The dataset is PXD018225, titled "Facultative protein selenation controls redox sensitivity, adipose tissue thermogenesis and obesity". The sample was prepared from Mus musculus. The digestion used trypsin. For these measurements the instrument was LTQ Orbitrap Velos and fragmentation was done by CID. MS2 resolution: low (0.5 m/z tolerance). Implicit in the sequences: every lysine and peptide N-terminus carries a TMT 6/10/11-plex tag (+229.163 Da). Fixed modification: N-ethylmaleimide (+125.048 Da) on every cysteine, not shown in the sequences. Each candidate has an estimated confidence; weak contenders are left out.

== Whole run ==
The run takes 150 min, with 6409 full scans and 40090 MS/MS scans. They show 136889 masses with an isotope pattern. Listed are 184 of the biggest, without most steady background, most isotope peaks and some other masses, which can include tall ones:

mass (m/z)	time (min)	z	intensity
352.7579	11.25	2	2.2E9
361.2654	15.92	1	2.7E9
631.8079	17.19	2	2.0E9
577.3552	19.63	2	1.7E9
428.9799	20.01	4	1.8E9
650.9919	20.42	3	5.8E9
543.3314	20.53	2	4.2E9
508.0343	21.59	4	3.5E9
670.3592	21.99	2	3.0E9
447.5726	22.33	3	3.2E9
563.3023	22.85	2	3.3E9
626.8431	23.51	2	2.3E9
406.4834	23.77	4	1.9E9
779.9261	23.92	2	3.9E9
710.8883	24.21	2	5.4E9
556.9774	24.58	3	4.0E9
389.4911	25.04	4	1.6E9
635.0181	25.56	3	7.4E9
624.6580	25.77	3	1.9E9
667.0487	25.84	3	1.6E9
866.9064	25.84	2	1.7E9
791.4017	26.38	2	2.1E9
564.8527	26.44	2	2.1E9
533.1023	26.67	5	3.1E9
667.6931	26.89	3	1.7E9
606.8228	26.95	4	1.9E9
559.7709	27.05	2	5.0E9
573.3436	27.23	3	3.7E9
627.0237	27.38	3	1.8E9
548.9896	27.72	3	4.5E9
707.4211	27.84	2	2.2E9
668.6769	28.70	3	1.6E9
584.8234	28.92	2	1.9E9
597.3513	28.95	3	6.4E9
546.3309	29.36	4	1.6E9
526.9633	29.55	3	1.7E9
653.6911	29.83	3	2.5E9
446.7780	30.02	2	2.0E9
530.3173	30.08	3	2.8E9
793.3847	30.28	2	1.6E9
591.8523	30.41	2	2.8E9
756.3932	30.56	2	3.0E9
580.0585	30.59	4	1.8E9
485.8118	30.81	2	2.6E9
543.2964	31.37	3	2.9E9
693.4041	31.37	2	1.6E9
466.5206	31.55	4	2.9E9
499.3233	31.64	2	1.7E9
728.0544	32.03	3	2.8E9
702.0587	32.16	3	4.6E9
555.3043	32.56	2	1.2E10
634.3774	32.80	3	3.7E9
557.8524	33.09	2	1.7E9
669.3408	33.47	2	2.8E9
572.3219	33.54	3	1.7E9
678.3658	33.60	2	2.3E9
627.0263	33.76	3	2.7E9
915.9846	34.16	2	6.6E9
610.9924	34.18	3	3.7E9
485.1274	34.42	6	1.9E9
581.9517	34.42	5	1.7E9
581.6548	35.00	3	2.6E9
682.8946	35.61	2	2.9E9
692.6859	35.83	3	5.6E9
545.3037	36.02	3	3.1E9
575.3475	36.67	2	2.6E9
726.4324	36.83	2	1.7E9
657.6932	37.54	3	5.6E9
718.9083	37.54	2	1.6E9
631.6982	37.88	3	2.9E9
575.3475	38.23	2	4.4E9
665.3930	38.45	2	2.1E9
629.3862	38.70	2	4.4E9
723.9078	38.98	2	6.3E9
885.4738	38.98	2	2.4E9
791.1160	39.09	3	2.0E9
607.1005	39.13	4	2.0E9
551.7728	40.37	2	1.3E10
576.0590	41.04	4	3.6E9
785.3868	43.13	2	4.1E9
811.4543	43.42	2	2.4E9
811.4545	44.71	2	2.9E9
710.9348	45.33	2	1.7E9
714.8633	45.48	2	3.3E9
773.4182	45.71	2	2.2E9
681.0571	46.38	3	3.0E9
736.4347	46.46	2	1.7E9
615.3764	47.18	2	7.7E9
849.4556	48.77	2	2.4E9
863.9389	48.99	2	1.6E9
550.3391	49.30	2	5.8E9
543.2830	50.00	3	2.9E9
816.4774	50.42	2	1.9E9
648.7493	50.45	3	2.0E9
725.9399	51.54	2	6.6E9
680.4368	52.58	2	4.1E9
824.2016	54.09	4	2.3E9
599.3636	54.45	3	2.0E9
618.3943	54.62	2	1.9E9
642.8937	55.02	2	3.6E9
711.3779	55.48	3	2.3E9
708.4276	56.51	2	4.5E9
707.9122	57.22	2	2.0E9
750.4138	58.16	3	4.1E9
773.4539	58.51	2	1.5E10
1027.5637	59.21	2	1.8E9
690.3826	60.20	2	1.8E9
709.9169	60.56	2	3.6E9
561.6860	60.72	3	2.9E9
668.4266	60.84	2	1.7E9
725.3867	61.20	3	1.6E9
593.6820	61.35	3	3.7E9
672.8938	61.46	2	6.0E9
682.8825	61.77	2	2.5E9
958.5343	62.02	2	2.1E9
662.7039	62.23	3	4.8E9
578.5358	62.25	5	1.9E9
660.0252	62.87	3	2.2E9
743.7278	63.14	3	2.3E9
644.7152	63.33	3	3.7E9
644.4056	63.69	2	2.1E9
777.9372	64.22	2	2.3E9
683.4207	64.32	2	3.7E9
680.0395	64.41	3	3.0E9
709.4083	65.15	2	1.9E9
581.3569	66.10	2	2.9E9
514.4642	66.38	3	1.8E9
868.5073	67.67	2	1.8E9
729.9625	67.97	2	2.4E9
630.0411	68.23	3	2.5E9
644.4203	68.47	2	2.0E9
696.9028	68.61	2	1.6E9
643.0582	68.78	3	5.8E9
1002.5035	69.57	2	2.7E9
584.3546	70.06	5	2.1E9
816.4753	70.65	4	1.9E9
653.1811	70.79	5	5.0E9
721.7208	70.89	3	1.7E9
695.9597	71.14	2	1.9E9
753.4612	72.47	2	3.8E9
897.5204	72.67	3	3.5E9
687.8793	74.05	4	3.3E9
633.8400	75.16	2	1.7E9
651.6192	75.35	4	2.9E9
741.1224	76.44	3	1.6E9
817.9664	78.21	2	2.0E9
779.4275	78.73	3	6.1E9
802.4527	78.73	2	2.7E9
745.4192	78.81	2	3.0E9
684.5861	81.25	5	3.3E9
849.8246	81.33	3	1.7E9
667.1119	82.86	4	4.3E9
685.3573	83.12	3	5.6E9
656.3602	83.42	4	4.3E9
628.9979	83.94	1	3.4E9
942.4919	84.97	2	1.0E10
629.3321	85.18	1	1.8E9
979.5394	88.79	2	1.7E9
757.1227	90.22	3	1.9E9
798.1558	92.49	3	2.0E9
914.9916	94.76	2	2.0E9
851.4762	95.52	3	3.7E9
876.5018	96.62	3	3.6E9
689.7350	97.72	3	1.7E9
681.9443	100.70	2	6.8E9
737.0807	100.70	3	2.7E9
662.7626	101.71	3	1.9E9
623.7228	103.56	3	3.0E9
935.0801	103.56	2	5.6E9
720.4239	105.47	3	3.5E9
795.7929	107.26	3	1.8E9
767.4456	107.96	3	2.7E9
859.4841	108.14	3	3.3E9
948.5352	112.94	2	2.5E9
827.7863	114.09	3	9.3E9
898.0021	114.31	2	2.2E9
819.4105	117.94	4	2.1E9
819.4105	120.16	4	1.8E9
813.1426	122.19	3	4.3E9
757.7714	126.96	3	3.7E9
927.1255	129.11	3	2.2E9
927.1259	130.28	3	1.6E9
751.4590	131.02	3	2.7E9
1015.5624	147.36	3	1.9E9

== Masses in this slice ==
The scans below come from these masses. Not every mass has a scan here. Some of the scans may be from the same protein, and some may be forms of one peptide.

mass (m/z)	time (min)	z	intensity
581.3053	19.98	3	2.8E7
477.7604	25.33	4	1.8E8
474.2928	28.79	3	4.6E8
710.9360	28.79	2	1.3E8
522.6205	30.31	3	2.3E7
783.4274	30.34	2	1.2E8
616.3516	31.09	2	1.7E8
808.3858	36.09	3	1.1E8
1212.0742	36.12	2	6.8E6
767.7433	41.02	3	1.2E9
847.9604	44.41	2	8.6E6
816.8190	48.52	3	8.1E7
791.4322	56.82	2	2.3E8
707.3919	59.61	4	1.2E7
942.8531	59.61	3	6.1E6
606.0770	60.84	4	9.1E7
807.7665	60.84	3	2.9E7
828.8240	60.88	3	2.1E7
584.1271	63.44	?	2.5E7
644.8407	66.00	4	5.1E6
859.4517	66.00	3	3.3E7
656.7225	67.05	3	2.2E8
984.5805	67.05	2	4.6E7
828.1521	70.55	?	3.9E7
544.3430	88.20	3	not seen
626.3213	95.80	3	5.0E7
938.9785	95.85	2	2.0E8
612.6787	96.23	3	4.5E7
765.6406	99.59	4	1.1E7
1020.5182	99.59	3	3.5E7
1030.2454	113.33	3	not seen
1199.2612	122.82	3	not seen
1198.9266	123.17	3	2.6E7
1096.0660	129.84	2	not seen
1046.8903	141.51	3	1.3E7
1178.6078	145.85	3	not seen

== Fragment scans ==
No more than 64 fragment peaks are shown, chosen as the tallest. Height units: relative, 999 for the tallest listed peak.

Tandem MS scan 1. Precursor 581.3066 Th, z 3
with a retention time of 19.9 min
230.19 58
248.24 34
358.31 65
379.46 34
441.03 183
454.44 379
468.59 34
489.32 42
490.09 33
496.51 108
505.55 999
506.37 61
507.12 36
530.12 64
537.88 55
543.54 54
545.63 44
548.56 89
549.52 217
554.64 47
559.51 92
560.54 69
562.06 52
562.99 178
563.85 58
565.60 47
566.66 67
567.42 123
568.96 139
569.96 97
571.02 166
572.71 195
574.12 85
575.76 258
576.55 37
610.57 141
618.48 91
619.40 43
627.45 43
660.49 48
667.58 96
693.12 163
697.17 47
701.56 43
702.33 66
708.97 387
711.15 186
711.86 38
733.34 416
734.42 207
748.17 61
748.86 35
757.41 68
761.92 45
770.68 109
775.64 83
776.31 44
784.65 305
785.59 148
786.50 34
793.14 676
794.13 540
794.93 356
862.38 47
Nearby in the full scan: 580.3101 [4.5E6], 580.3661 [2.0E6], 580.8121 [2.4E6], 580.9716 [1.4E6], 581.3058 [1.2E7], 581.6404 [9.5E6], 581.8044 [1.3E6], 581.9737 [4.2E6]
Leading candidate: QMEDEKNSFR (prob. 0.99)
From: Myosin-9 (Myh9, Q8VDD5)
Fragment assignments: 505.55 = y6++, 733.34 = b4, 784.65 = b9++, 734.42 = b4 13C, 711.15 = b8++, 441.03 = y5++, 562.99 = y7++, 693.12 = y9++, 610.57 = b6++, 496.51 = y6-H2O++, 667.58 = b7++, 618.48 = b3 or y8-H2O++, 775.64 = b9-H2O++, 358.31 = b1, 862.38 = b5, 627.45 = y8++, 489.32 = b2

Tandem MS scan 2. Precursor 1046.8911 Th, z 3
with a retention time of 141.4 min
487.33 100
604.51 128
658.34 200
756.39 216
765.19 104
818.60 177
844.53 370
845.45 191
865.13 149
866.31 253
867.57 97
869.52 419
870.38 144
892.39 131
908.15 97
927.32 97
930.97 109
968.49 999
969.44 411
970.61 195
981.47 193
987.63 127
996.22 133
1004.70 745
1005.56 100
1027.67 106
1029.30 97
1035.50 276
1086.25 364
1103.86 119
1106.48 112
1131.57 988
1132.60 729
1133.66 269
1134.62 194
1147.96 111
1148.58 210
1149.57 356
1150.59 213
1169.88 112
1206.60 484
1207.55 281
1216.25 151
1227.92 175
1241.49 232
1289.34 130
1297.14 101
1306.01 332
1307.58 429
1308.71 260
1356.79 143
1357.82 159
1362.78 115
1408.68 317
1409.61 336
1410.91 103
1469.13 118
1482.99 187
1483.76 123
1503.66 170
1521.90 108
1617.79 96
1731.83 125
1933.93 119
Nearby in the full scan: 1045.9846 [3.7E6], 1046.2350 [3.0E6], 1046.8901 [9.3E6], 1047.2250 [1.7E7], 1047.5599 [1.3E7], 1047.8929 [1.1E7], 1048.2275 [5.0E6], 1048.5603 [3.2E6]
Leading candidate: GCQLLVYPGAFNLTTGPAHWELLQR (prob. 0.99)
From: Omega-amidase NIT2 (Nit2, Q9JHW2)
Fragment assignments: 968.49 = b6, 1131.57 = b7, 1004.70 = y18++, 1132.60 = b7 13C, 1206.60 = y10, 1307.58 = y11, 869.52 = b5, 969.44 = b6 13C, 844.53 = y6, 1086.25 = y19++, 1149.57 = y9, 1409.61 = b23-H2O++, 1306.01 = b21++, 1408.68 = y12, 1207.55 = y10 13C, 1308.71 = y11 13C, 866.31 = b13++, 1241.49 = b20++, 756.39 = b4, 1150.59 = y9 13C, 1148.58 = b19++, 658.34 = y5, 981.47 = y7, 845.45 = y6 13C, 1482.99 = b24++, 818.60 = y14++, 1503.66 = b11, 870.38 = b5 13C, 1356.79 = b10, 892.39 = y15++, 1521.90 = y13, 1297.14 = b21-NH3++ or b21-H2O++, 927.32 = y16++, 1617.79 = b12

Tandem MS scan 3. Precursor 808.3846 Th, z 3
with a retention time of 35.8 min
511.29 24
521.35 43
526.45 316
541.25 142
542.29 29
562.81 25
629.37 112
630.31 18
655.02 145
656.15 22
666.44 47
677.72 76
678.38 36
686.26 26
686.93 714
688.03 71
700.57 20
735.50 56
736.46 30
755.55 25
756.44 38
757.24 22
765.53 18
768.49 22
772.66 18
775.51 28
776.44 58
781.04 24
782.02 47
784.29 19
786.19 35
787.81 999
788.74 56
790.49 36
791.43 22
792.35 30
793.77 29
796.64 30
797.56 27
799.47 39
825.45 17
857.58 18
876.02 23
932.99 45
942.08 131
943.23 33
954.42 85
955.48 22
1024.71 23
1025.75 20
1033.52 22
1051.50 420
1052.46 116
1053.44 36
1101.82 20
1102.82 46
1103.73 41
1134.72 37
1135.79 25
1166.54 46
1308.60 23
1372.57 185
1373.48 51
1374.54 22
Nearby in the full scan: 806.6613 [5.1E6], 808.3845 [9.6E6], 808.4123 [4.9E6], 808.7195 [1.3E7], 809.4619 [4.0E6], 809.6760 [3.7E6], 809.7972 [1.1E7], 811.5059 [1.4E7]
Leading candidate: WLHCM[Oxidation]TDDPPTTNPPTAR (prob. 0.99)
From: NADH dehydrogenase [ubiquinone] 1 alpha subcomplex subunit 12 (Ndufa12, Q7TMF3)
Fragment assignments: 686.93 = b8++, 1051.50 = y10, 526.45 = y10++, 1372.57 = b8, 541.25 = y5, 942.08 = b13++, 1052.46 = y10 13C, 629.37 = b7++, 954.42 = y9, 1373.48 = b8 13C, 666.44 = b3, 1166.54 = y11, 542.29 = y5 13C, 511.29 = b2-H2O, 955.48 = y9 13C, 1033.52 = y10-H2O

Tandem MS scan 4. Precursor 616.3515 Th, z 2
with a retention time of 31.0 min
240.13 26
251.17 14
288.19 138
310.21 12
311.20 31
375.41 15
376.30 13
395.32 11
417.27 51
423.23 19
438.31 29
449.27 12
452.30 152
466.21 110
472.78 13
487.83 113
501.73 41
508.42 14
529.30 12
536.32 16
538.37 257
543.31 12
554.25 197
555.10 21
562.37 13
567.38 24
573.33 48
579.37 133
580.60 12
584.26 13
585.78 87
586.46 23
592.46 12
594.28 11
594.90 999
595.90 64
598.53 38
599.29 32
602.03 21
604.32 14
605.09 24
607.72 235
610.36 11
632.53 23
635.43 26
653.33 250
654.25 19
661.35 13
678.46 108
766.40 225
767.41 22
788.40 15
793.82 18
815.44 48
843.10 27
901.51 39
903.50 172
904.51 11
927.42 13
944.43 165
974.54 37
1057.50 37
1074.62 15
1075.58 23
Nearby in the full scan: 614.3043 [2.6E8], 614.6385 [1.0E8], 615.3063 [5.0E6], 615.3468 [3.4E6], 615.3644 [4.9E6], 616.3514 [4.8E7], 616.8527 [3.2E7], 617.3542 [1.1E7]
Leading candidate: no reliable match

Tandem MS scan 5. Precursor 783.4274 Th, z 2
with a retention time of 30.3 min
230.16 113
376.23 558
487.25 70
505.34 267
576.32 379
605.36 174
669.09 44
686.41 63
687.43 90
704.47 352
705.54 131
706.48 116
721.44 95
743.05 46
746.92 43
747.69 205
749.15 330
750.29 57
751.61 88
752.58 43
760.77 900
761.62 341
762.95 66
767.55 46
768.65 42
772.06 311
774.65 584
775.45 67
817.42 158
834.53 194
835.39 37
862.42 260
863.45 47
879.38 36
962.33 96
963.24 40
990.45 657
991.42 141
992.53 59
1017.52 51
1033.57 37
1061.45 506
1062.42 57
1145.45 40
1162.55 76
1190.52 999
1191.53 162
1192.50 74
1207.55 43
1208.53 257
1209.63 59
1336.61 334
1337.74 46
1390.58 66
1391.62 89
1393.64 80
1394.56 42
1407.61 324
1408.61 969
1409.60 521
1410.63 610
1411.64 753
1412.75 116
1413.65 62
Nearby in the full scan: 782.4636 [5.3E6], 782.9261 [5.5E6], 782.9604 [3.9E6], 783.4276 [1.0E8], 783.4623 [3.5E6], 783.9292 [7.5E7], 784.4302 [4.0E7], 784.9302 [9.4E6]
Leading candidate: CQYLQAEK (prob. 0.98)
From: Myosin-9 (Myh9, Q8VDD5)
Fragment assignments: 1190.52 = b7, 990.45 = b5, 774.65 = prec-H2O++, 376.23 = y1, 1061.45 = b6, 576.32 = y3, 704.47 = y4, 749.15 = b3, 505.34 = y2, 862.42 = b4, 1191.53 = b7 13C, 817.42 = y5, 991.42 = b5 13C, 705.54 = y4 13C, 721.44 = a3, 687.43 = y4-NH3, 1162.55 = a7, 487.25 = y2-H2O, 686.41 = y4-H2O, 1062.42 = b6 13C, 750.29 = b3 13C, 863.45 = b4 13C, 1033.57 = a6

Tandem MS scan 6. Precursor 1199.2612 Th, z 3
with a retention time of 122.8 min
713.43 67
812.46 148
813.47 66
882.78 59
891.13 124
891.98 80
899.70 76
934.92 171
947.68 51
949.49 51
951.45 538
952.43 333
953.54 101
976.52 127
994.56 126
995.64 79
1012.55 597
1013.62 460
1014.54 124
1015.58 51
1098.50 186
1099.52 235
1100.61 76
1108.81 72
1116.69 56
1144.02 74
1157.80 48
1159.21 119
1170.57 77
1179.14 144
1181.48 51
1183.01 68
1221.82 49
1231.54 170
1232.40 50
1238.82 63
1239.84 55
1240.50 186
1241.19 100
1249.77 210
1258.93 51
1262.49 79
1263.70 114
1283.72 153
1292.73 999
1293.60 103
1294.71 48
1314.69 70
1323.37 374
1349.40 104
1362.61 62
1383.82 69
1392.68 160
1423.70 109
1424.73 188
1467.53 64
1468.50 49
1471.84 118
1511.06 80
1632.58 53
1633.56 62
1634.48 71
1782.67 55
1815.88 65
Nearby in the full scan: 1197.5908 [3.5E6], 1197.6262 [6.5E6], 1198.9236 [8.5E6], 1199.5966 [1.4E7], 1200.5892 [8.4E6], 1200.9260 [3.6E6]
Leading candidate: QGANIVSLPECFN[Deamidated]SPYGTTYFPDYAEK (prob. 0.60) / QGANIVSLPECFNSPYGTTYFPDYAEK isolated at M+1 (prob. 0.20)
From: Omega-amidase NIT2 (Nit2, Q9JHW2), if the peptide is right
Fragment assignments, assuming the first: 1292.73 = y19++, 1012.55 = b8, 951.45 = y6, 1013.62 = b8 13C, 1323.37 = b21++, 952.43 = y6 13C, 1249.77 = b20++, 1098.50 = y7, 1240.50 = b20-H2O++, 934.92 = y14++, 1392.68 = y21++, 1283.72 = y19-H2O++, 812.46 = b6, 994.56 = b8-H2O, 891.13 = y13++, 1159.21 = b19-H2O++, 1349.40 = y20++, 995.64 = b8-H2O 13C, 1170.57 = y17-H2O++, 713.43 = b5, 813.47 = b6 13C, 1815.88 = b14, 1238.82 = b10, 1362.61 = y9, 1239.84 = b10 13C

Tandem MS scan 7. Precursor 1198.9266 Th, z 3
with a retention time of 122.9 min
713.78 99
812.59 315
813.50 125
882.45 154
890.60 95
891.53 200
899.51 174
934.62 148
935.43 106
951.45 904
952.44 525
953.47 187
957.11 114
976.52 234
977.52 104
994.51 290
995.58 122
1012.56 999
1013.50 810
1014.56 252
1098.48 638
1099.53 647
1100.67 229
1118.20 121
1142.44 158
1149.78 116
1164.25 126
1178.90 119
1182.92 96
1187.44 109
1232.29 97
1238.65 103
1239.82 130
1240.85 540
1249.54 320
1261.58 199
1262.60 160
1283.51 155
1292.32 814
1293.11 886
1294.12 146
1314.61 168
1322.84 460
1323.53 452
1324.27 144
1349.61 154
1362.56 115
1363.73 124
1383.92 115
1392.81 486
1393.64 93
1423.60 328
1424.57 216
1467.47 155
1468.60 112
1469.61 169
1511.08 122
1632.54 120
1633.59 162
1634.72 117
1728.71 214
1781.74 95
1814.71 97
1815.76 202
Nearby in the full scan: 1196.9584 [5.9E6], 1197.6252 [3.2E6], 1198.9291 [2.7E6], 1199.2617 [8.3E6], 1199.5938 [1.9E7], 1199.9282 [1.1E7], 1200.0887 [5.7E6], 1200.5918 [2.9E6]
Leading candidate: QGANIVSLPECFNSPYGTTYFPDYAEK (prob. 0.90)
From: Omega-amidase NIT2 (Nit2, Q9JHW2)
Fragment assignments: 1012.56 = b8, 951.45 = y6, 1292.32 = y19++, 1013.50 = b8 13C, 1098.48 = y7, 952.44 = y6 13C, 1322.84 = b21++, 1249.54 = b20++, 812.59 = b6, 994.51 = b8-H2O, 1261.58 = y8, 899.51 = b7, 1262.60 = y8 13C, 934.62 = y14++, 813.50 = b6 13C, 1178.90 = y17++, 1362.56 = y9, 1238.65 = b10, 1814.71 = b14

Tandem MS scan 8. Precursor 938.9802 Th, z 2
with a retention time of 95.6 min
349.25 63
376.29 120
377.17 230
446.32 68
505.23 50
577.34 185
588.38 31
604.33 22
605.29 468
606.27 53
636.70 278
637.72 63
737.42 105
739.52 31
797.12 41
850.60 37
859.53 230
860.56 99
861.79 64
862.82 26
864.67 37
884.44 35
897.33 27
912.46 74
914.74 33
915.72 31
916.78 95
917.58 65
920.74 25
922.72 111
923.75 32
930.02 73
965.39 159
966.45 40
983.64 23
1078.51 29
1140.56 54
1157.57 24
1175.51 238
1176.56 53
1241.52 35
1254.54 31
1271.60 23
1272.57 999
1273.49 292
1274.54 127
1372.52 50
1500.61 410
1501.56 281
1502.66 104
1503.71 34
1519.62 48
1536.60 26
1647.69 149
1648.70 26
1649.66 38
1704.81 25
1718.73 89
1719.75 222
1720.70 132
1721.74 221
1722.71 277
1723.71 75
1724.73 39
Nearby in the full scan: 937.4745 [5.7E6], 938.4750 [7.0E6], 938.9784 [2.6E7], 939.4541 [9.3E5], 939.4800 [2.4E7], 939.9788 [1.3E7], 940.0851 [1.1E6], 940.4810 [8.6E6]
Leading candidate: FCPPLCTMEK (prob. 0.99)
From: Isobutyryl-CoA dehydrogenase, mitochondrial (Acad8, Q9D7B6)
Fragment assignments: 1272.57 = y8, 605.29 = b2, 1500.61 = y9, 1273.49 = y8 13C, 636.70 = y8++, 1175.51 = y7, 377.17 = b1, 577.34 = a2, 965.39 = y5, 376.29 = y1, 737.42 = y4, 912.46 = b5, 930.02 = prec-H2O++, 349.25 = a1, 1140.56 = b6, 606.27 = b2 13C, 1176.56 = y7 13C, 1372.52 = b8, 505.23 = y2, 966.45 = y5 13C, 1241.52 = b7, 884.44 = a5, 1254.54 = y8-H2O, 588.38 = y7++, 1078.51 = y6, 1157.57 = y7-H2O

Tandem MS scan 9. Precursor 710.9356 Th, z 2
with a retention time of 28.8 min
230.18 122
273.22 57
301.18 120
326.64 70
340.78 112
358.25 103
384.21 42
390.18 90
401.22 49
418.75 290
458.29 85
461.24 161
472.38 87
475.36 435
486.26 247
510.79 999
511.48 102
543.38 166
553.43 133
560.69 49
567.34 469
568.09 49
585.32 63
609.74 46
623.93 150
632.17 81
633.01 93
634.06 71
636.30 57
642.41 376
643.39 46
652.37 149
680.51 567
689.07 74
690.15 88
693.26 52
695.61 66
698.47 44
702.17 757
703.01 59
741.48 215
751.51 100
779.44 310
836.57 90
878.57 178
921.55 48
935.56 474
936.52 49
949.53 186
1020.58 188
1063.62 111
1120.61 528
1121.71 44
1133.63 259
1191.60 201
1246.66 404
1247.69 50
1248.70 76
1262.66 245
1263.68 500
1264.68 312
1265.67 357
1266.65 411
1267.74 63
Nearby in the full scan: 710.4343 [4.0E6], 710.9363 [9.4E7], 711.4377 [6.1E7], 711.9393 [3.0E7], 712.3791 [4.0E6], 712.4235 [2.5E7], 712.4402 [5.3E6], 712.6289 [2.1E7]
Leading candidate: AGQGHVGLALLR (prob. 0.99)
From: Iron-sulfur cluster assembly factor IBA57, mitochondrial (Iba57, Q8CAK1)
Fragment assignments: 510.79 = b9++, 702.17 = prec-H2O++, 680.51 = b5, 1120.61 = y11, 935.56 = y9, 567.34 = y5-H2O or b10++, 475.36 = b8++, 1246.66 = b11, 642.41 = y6, 779.44 = b6, 418.75 = b7++, 1133.63 = b10, 486.26 = b3, 741.48 = y7, 1020.58 = b9, 949.53 = b8, 878.57 = y8, 543.38 = b4, 623.93 = b11++, 652.37 = a5, 301.18 = b1, 1063.62 = y10, 358.25 = b2, 390.18 = b6++, 836.57 = b7, 472.38 = y4, 458.29 = a3, 585.32 = y5, 273.22 = a1, 1247.69 = b11 13C, 401.22 = y3, 936.52 = y9 13C, 921.55 = a8, 643.39 = y6 13C, 1121.71 = y11 13C, 384.21 = y3-NH3

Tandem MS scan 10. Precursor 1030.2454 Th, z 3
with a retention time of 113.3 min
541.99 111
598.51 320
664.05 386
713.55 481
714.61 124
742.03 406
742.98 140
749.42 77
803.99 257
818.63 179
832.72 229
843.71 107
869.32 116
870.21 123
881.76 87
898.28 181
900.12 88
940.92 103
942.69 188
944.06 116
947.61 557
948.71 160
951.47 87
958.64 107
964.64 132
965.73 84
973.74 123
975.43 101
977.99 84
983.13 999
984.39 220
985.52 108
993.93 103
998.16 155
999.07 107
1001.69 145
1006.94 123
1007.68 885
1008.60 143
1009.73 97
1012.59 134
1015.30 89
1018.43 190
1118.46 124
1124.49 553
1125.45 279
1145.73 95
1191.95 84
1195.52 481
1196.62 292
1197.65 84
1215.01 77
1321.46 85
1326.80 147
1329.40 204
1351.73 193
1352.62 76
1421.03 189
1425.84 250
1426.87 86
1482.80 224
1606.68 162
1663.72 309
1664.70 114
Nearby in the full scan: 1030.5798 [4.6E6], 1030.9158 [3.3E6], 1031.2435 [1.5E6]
Leading candidate: KPTTPVIMVGPGTGVAPFMGFIQER (prob. 0.99)
From: NADPH--cytochrome P450 reductase (Por, P37040)
Fragment assignments: 983.13 = b16++, 947.61 = b15++ or y18++, 1124.49 = y9, 713.55 = b9++, 1195.52 = y10, 742.03 = b10++, 664.05 = b8++, 598.51 = b7++, 1663.72 = y16, 1196.62 = y10 13C, 1125.45 = y9 13C, 803.99 = y15++, 1425.84 = b9, 1482.80 = b10, 1329.40 = b22++, 1351.73 = y12, 898.28 = b14++, 1606.68 = y15, 1326.80 = b8, 1664.70 = y16 13C, 541.99 = b6++, 881.76 = y17++, 1426.87 = b9 13C, 749.42 = y6, 1352.62 = y12 13C

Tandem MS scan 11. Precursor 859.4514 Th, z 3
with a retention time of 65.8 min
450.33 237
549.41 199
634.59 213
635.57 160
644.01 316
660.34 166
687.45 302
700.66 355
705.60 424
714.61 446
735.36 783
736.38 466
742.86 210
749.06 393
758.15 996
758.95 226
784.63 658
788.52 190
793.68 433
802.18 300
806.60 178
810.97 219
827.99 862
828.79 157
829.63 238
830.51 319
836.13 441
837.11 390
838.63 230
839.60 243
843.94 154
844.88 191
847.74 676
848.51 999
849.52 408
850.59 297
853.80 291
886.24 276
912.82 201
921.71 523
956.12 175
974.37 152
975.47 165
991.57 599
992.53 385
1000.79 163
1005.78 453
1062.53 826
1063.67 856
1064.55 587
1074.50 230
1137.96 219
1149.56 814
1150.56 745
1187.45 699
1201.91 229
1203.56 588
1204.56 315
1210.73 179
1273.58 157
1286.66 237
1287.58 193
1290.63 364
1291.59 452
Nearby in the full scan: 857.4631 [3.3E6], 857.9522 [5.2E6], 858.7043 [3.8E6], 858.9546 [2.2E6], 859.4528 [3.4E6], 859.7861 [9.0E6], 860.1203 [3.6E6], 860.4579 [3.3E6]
Leading candidate: FGSLTLPEESHSAQGASVVFQR (prob. 0.99)
From: Regulator of microtubule dynamics protein 2 (Rmdn2, Q8BSE0)
Fragment assignments: 848.51 = b6, 758.15 = b12++, 1062.53 = y10, 1149.56 = y11, 735.36 = y6 or b5, 1150.56 = y11 13C, 991.57 = y9, 1203.56 = b9, 921.71 = y17++ or b16++, 714.61 = b11++, 793.68 = b13++, 849.52 = b6 13C, 992.53 = y9 13C, 1290.63 = b10, 644.01 = y12++, 1204.56 = b9 13C, 687.45 = y13++, 853.80 = prec-H2O+++, 886.24 = b15++, 450.33 = y3, 1286.66 = y12, 1074.50 = b8, 1201.91 = b21++, 1137.96 = b20++, 742.86 = y14-H2O++, 549.41 = y4, 1287.58 = y12 13C, 956.12 = b17-H2O++

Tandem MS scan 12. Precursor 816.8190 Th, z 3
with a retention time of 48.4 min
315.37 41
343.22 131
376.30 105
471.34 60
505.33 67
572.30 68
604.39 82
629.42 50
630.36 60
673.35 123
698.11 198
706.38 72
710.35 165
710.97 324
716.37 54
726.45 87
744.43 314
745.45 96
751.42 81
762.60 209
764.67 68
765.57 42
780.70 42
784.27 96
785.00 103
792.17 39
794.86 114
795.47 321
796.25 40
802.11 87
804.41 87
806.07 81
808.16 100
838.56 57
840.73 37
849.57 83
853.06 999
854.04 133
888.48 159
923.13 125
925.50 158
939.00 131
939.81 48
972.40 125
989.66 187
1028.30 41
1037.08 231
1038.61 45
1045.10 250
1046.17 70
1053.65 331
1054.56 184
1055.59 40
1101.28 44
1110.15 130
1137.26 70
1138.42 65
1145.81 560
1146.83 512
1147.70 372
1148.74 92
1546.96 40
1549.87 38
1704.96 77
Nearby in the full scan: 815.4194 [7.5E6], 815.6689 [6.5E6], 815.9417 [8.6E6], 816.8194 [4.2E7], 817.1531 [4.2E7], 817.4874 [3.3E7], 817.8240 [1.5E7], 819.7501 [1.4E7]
Leading candidate: IQTTAPPVKESSFVEK (prob. 0.99)
From: NADPH--cytochrome P450 reductase (Por, P37040)
Fragment assignments: 853.06 = y11++, 1053.65 = y15++, 795.47 = y10-H2O++, 744.43 = b5, 1037.08 = b15++, 762.60 = b10++, 698.11 = b9++, 989.66 = y14++, 1054.56 = y7, 888.48 = y12++, 925.50 = y6, 939.00 = y13++, 343.22 = b1, 972.40 = b14++, 923.13 = b13++, 673.35 = b4, 376.30 = y1, 745.45 = b5 13C, 726.45 = b5-H2O, 804.41 = y10++, 849.57 = b12++, 604.39 = y3, 751.42 = y4, 806.07 = b11++, 1704.96 = y11, 706.38 = y8++, 572.30 = b3, 505.33 = y2, 471.34 = b2, 838.56 = y5, 716.37 = a5, 315.37 = a1, 1028.30 = b15-H2O++, 1055.59 = y7 13C

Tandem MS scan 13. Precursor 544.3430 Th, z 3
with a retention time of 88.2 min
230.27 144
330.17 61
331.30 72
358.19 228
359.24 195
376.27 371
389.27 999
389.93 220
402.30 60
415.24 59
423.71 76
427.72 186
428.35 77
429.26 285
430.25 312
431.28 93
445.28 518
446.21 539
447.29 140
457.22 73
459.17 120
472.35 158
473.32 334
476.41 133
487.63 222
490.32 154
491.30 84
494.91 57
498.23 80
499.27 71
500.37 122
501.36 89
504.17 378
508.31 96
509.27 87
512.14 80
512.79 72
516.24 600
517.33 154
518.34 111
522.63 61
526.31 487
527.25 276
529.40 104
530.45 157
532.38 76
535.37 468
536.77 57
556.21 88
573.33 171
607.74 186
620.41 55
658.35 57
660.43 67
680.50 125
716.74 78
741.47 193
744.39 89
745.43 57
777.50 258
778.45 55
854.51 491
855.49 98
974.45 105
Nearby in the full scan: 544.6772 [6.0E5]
Leading candidate: VESPVLPPVLVPR (prob. 0.90)
From: Mothers against decapentaplegic homolog 5 (Smad5, P97454) (or a close relative)
Fragment assignments: 389.27 = y7++, 446.21 = y8++, 854.51 = b6, 430.25 = a2, 777.50 = y7, 741.47 = b5, 427.72 = b6++, 476.41 = b7++, 680.50 = y6 or b11++, 855.49 = b6 13C, 778.45 = y7 13C

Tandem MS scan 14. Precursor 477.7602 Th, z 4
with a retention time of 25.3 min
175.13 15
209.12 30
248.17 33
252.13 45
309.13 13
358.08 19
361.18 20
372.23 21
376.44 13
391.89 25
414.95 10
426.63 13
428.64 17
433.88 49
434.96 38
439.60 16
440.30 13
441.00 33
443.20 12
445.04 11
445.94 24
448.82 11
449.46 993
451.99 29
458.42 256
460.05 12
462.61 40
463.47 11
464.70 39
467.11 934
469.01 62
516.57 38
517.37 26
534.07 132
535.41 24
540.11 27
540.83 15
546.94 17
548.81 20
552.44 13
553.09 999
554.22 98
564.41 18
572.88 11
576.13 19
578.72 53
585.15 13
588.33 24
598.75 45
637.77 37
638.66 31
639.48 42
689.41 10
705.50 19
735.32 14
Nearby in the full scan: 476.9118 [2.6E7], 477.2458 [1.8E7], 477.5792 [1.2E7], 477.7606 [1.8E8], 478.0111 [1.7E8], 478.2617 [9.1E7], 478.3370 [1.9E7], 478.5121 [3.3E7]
Leading candidate: CPEVTPPELATLQR (prob. 0.45)
From: GEM-interacting protein (Gmip, Q6PGG2), if the peptide is right
Fragment assignments: 458.42 = b1, 588.33 = y5

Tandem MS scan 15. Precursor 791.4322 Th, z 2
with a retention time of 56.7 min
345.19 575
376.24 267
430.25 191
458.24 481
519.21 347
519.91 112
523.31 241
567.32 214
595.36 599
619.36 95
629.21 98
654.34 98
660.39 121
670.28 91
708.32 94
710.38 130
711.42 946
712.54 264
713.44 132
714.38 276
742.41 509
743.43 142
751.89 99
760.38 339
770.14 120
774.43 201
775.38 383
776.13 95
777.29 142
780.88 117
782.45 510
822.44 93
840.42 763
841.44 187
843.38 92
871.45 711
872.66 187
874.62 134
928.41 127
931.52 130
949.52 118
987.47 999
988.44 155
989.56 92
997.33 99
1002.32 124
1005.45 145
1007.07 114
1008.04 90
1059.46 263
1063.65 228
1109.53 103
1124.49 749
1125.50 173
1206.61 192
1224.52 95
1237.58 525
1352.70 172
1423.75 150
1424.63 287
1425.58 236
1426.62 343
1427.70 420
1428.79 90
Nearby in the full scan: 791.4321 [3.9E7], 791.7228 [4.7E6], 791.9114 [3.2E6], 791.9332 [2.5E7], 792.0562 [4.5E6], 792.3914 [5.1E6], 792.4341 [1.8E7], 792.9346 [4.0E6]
Leading candidate: DLHFEGMFK (prob. 0.99)
From: ER membrane protein complex subunit 3 (Emc3, Q99KI3)
Fragment assignments: 987.47 = y6, 711.42 = y4, 840.42 = y5, 1124.49 = y7, 871.45 = b5, 595.36 = b3, 345.19 = b1, 1237.58 = y8, 782.45 = prec-H2O++, 742.41 = b4, 458.24 = b2, 714.38 = a4, 376.24 = y1, 712.54 = y4 13C, 1059.46 = b7, 523.31 = y2, 567.32 = a3, 1206.61 = b8, 430.25 = a2, 841.44 = y5 13C, 1125.50 = y7 13C, 988.44 = y6 13C, 743.43 = b4 13C, 928.41 = b6, 654.34 = y3, 619.36 = y8++, 822.44 = y5-H2O, 843.38 = a5

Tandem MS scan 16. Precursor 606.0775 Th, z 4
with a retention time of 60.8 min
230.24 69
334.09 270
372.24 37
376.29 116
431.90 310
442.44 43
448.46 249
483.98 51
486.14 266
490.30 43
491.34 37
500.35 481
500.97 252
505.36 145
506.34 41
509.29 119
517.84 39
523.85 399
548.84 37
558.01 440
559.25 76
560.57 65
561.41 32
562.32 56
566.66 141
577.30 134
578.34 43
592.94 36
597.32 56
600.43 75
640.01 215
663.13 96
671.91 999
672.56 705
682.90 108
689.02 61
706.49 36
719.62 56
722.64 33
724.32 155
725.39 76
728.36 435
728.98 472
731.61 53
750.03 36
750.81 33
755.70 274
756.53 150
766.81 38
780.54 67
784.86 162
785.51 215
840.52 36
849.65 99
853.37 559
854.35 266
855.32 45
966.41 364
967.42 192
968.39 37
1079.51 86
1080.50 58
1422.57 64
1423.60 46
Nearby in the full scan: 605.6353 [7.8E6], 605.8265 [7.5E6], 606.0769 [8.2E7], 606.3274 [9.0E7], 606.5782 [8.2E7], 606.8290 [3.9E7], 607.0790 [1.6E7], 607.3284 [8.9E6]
Leading candidate: MESFELLCDHKEK (prob. 0.99)
From: Regulator of microtubule dynamics protein 2 (Rmdn2, Q8BSE0)
Fragment assignments: 671.91 = y6++, 853.37 = b5, 500.35 = y4++, 558.01 = y5++, 728.36 = y7++, 523.85 = y8+++, 966.41 = b6 or y11++, 431.90 = y3++, 486.14 = y7+++, 854.35 = b5 13C, 448.46 = y6+++, 640.01 = b11+++, 784.86 = y8++, 724.32 = b4, 505.36 = y2, 566.66 = y9+++, 577.30 = b3, 376.29 = y1, 682.90 = b12+++, 849.65 = y9++, 1079.51 = b7, 725.39 = b4 13C, 780.54 = b10++, 1422.57 = b9, 1080.50 = b7 13C, 1423.60 = b9 13C, 578.34 = b3 13C, 490.30 = b2, 506.34 = y2 13C, 840.52 = y9-H2O++

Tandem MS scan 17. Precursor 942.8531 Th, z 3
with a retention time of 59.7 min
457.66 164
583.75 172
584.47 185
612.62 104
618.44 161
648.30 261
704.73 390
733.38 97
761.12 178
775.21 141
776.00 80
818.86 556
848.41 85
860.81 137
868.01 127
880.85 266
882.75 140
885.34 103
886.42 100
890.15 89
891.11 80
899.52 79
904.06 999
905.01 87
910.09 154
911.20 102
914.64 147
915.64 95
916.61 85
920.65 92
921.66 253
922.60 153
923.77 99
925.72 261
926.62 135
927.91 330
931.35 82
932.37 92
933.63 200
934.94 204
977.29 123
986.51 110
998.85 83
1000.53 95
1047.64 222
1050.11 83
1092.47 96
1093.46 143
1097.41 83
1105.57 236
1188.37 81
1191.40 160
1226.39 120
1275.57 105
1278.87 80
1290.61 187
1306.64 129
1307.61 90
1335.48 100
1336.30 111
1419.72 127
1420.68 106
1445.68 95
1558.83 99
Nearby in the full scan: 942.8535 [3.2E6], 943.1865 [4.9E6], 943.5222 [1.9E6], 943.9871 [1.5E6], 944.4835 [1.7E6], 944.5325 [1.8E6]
Leading candidate: VKLDHDGAILDVDEDDIEK (prob. 0.99)
From: Unconventional myosin-XVIIIa (Myo18a, Q9JMH9)
Fragment assignments: 818.86 = b11++, 704.73 = b9++, 925.72 = b13++, 1105.57 = b16++, 1047.64 = b15++, 761.12 = b10++, 618.44 = y3, 914.64 = b4, 1306.64 = y9, 868.01 = b12++, 1419.72 = y10, 1226.39 = b18++, 1420.68 = y10 13C, 612.62 = b7++, 733.38 = y4, 1092.47 = y7, 915.64 = b4 13C, 1307.61 = y9 13C, 848.41 = y5

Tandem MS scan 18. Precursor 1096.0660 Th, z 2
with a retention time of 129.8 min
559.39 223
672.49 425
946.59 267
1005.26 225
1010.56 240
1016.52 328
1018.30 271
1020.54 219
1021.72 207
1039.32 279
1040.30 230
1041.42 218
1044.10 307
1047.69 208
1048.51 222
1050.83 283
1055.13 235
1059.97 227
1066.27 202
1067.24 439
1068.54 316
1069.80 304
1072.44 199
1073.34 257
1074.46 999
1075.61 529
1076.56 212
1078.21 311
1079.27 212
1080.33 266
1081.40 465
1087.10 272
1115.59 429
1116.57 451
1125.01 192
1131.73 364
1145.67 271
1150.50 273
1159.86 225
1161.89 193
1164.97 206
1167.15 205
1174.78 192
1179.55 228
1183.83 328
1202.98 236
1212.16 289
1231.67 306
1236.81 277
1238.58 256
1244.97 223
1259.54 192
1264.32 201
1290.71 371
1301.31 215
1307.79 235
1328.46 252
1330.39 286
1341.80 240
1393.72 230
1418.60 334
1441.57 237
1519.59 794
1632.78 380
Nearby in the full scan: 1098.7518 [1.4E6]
Leading candidate: DTLITQCAQILACYR (prob. 0.90)
From: SEC24 homolog C, COPII coat complex component (Sec24c, G3X972)
Fragment assignments: 1519.59 = y11, 672.49 = b4, 1632.78 = y12, 1290.71 = y9, 1418.60 = y10, 1087.10 = prec-H2O++, 1441.57 = b10, 559.39 = b3

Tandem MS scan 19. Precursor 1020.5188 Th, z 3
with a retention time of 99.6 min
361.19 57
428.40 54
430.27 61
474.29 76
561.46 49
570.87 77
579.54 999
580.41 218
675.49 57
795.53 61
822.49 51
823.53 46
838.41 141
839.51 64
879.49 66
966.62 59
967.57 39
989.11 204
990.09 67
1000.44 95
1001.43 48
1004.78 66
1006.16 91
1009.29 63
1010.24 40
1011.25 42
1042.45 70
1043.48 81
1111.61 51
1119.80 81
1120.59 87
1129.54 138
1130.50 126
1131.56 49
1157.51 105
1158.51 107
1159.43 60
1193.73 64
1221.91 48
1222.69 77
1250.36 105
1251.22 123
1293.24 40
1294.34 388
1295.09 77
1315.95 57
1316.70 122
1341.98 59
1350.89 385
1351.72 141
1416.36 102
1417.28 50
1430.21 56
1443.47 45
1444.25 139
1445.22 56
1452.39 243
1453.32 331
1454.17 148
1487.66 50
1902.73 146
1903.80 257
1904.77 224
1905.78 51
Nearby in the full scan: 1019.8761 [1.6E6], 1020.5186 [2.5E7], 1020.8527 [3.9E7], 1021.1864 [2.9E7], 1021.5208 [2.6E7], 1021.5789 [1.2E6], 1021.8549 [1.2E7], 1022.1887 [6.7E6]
Leading candidate: MLSGGFGYSPFLSITDGNMPATRPASR (prob. 0.99)
From: Myeloid leukemia factor 2 (Mlf2, Q99KX1)
Fragment assignments: 579.54 = y11++, 1902.73 = b16, 838.41 = y8-NH3, 1129.54 = b9, 1250.36 = y24++, 1157.51 = y11, 1000.44 = y19-H2O++, 1119.80 = y21++, 474.29 = b2, 1042.45 = b8, 879.49 = b7, 839.51 = y8-NH3 13C, 430.27 = y4, 361.19 = b1, 675.49 = b5, 428.40 = y8++, 822.49 = b6, 561.46 = b3, 1221.91 = y23++, 1443.47 = b26++

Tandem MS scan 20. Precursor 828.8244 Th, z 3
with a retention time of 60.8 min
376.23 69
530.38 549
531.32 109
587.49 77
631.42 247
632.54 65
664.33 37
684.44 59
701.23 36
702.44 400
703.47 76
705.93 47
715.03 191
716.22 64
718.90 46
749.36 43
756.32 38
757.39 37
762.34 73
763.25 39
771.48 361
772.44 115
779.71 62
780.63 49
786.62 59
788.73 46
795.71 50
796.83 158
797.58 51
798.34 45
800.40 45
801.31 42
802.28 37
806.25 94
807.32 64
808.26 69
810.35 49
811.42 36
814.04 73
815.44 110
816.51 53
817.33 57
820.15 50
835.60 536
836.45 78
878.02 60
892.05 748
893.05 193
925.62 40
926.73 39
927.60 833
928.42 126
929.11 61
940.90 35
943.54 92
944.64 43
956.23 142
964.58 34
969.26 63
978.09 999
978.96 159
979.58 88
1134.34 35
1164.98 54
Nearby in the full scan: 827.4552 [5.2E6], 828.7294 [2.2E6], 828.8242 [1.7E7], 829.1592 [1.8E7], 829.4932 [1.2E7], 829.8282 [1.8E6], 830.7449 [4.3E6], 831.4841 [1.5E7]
Leading candidate: KPLTSNCTIQIATPGK (prob. 0.99)
From: WD repeat-containing protein 43 (Wdr43, Q6ZQL4)
Fragment assignments: 978.09 = b13++, 927.60 = b12++, 892.05 = b11++, 530.38 = y3, 835.60 = b10++, 702.44 = y5, 771.48 = b9++, 631.42 = y4, 715.03 = b8++, 815.44 = y6, 531.32 = y3 13C, 943.54 = y7, 587.49 = b1, 703.47 = y5 13C, 376.23 = y1, 632.54 = y4 13C, 816.51 = y6 13C, 944.64 = y7 13C, 925.62 = y7-H2O

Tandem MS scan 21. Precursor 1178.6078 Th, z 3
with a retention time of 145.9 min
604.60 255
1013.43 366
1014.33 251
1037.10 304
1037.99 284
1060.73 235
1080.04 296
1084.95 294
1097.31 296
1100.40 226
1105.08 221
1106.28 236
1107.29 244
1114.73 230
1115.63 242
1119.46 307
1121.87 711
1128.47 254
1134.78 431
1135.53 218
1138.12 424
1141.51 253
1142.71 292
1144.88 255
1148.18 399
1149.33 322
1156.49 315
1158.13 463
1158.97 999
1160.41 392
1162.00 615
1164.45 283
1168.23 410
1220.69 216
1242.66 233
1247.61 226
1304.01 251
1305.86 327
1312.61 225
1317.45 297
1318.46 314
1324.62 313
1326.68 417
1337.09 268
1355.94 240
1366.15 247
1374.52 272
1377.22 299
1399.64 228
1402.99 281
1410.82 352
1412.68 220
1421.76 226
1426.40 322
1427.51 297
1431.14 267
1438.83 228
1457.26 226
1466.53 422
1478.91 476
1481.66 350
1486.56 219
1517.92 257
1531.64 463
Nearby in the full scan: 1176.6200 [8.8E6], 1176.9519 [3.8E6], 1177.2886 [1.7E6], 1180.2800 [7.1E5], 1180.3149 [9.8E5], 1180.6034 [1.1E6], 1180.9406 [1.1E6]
Leading candidate: no confident match

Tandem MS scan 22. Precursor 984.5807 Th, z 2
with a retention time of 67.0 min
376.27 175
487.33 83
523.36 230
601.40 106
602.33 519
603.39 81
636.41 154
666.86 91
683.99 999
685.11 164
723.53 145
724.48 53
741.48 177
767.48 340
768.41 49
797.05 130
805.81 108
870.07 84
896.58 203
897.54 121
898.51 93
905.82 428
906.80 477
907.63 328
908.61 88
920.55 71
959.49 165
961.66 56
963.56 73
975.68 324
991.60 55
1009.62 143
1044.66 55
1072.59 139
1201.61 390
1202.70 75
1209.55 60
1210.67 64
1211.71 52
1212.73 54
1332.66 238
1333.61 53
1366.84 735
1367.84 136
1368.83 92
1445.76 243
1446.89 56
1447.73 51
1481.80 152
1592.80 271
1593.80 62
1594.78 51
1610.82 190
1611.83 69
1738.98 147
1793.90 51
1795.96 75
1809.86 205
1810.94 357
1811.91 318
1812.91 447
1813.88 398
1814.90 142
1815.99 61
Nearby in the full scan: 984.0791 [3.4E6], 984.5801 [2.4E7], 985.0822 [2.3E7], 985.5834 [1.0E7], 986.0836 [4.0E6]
Leading candidate: QEDKLEMLFK (prob. 0.99)
From: SEC24 homolog C, COPII coat complex component (Sec24c, G3X972)
Fragment assignments: 683.99 = y7++, 1366.84 = y7, 602.33 = b3, 1201.61 = b6, 767.48 = y4, 975.68 = prec-H2O++, 1592.80 = b9, 1445.76 = b8, 1332.66 = b7, 523.36 = y2, 896.58 = y5, 1610.82 = y9, 741.48 = y8++, 376.27 = y1, 959.49 = b4, 636.41 = y3, 1481.80 = y8, 723.53 = b8++, 1009.62 = y6, 1072.59 = b5, 1367.84 = y7 13C, 797.05 = b9++ or y9-H2O++, 897.54 = y5 13C, 805.81 = y9++, 601.40 = b6++, 666.86 = b7++, 487.33 = b2, 603.39 = b3 13C, 1202.70 = b6 13C, 1611.83 = y9 13C, 1446.89 = b8 13C, 991.60 = y6-H2O, 1044.66 = a5, 1333.61 = b7 13C, 768.41 = y4 13C

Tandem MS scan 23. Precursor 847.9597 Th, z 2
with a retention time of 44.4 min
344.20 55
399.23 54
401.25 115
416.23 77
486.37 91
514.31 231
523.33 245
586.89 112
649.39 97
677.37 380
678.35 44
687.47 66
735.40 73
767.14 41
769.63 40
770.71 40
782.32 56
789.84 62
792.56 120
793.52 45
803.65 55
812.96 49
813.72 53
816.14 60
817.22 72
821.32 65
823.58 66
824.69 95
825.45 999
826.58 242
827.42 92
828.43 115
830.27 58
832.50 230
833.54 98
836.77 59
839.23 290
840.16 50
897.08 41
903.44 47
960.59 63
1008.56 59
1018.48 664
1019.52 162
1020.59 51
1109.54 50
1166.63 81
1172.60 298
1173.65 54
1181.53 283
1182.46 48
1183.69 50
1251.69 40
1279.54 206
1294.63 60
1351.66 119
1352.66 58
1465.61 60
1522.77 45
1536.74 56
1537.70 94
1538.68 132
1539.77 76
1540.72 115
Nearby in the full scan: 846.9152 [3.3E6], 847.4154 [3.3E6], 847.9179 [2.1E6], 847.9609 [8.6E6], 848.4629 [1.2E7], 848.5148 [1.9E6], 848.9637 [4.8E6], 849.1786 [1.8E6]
Leading candidate: NGLYPAYTGLPGSR (prob. 0.99)
From: Protein HEG homolog 1 (Heg1, E9Q7X6)
Fragment assignments: 1018.48 = y10, 677.37 = b4, 839.23 = prec-H2O++, 1181.53 = y11, 514.31 = b3, 1279.54 = b10, 1019.52 = y10 13C, 1351.66 = y13, 828.43 = b6-NH3, 401.25 = b2, 649.39 = a4, 486.37 = a3, 1166.63 = b9, 416.23 = y4, 687.47 = y7, 1294.63 = y12, 1008.56 = b7, 1352.66 = y13 13C, 344.20 = b1, 399.23 = y4-NH3, 1109.54 = b8, 1182.46 = y11 13C, 903.44 = y9-H2O, 678.35 = b4 13C, 1251.69 = a10

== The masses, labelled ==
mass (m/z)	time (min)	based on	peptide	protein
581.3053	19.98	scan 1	QMEDEKNSFR	Myh9
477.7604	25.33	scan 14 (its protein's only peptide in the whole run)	CPEVTPPELATLQR (only a guess)	Gmip, if the peptide is right (rests on one peptide)
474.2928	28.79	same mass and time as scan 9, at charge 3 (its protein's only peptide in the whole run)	AGQGHVGLALLR	Iba57 (rests on one peptide)
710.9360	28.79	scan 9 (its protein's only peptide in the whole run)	AGQGHVGLALLR	Iba57 (rests on one peptide)
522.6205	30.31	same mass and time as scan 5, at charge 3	CQYLQAEK	Myh9
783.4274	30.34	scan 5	CQYLQAEK	Myh9
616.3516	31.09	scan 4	unknown	-
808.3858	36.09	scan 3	WLHCM[Oxidation]TDDPPTTNPPTAR	Ndufa12
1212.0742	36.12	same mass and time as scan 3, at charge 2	WLHCM[Oxidation]TDDPPTTNPPTAR	Ndufa12
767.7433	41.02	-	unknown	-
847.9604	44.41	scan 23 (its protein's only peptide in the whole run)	NGLYPAYTGLPGSR	Heg1 (rests on one peptide)
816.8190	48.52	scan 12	IQTTAPPVKESSFVEK	Por
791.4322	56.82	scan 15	DLHFEGMFK	Emc3
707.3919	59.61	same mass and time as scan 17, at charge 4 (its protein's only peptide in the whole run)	VKLDHDGAILDVDEDDIEK	Myo18a (rests on one peptide)
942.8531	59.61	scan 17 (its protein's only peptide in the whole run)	VKLDHDGAILDVDEDDIEK	Myo18a (rests on one peptide)
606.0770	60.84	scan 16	MESFELLCDHKEK	Rmdn2
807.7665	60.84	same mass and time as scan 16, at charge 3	MESFELLCDHKEK	Rmdn2
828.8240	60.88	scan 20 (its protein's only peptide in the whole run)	KPLTSNCTIQIATPGK	Wdr43 (rests on one peptide)
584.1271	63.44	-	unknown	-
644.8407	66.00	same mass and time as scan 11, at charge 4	FGSLTLPEESHSAQGASVVFQR	Rmdn2
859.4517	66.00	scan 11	FGSLTLPEESHSAQGASVVFQR	Rmdn2
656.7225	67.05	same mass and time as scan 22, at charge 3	QEDKLEMLFK	Sec24c
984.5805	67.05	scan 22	QEDKLEMLFK	Sec24c
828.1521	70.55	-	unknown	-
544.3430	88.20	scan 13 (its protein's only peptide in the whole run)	VESPVLPPVLVPR	Smad5 (or a close relative) (rests on one peptide)
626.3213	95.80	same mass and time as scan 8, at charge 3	FCPPLCTMEK	Acad8
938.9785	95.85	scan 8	FCPPLCTMEK	Acad8
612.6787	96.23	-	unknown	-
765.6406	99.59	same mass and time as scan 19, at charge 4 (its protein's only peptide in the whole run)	MLSGGFGYSPFLSITDGNMPATRPASR	Mlf2 (rests on one peptide)
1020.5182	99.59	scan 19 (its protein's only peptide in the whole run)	MLSGGFGYSPFLSITDGNMPATRPASR	Mlf2 (rests on one peptide)
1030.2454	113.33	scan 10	KPTTPVIMVGPGTGVAPFMGFIQER	Por
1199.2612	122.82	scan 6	QGANIVSLPECFN[Deamidated]SPYGTTYFPDYAEK (uncertain)	Nit2, if the peptide is right
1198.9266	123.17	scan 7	QGANIVSLPECFNSPYGTTYFPDYAEK	Nit2
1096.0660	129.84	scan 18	DTLITQCAQILACYR	Sec24c
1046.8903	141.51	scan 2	GCQLLVYPGAFNLTTGPAHWELLQR	Nit2
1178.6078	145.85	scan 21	unknown	-

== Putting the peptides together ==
- Scans 1 and 5: 2 peptides of Myosin-9 (Myh9, Q8VDD5). These scans cover residues 931-938 and 1333-1342 of its 1960 residues.
- Scans 2 and 7: 2 peptides of Omega-amidase NIT2 (Nit2, Q9JHW2). These scans cover residues 34-60 and 169-193 of its 276 residues. Scan 6 may belong here too.
- Scans 10 and 12: 2 peptides of NADPH--cytochrome P450 reductase (Por, P37040). These scans cover residues 57-72 and 523-547 of its 678 residues.
- Scans 11 and 16: 2 peptides of Regulator of microtubule dynamics protein 2 (Rmdn2, Q8BSE0). These scans cover residues 49-70 and 197-209 of its 410 residues.
- Scans 18 and 22: 2 peptides of SEC24 homolog C, COPII coat complex component (Sec24c, G3X972). These scans cover residues 871-885 and 1056-1065 of its 1096 residues.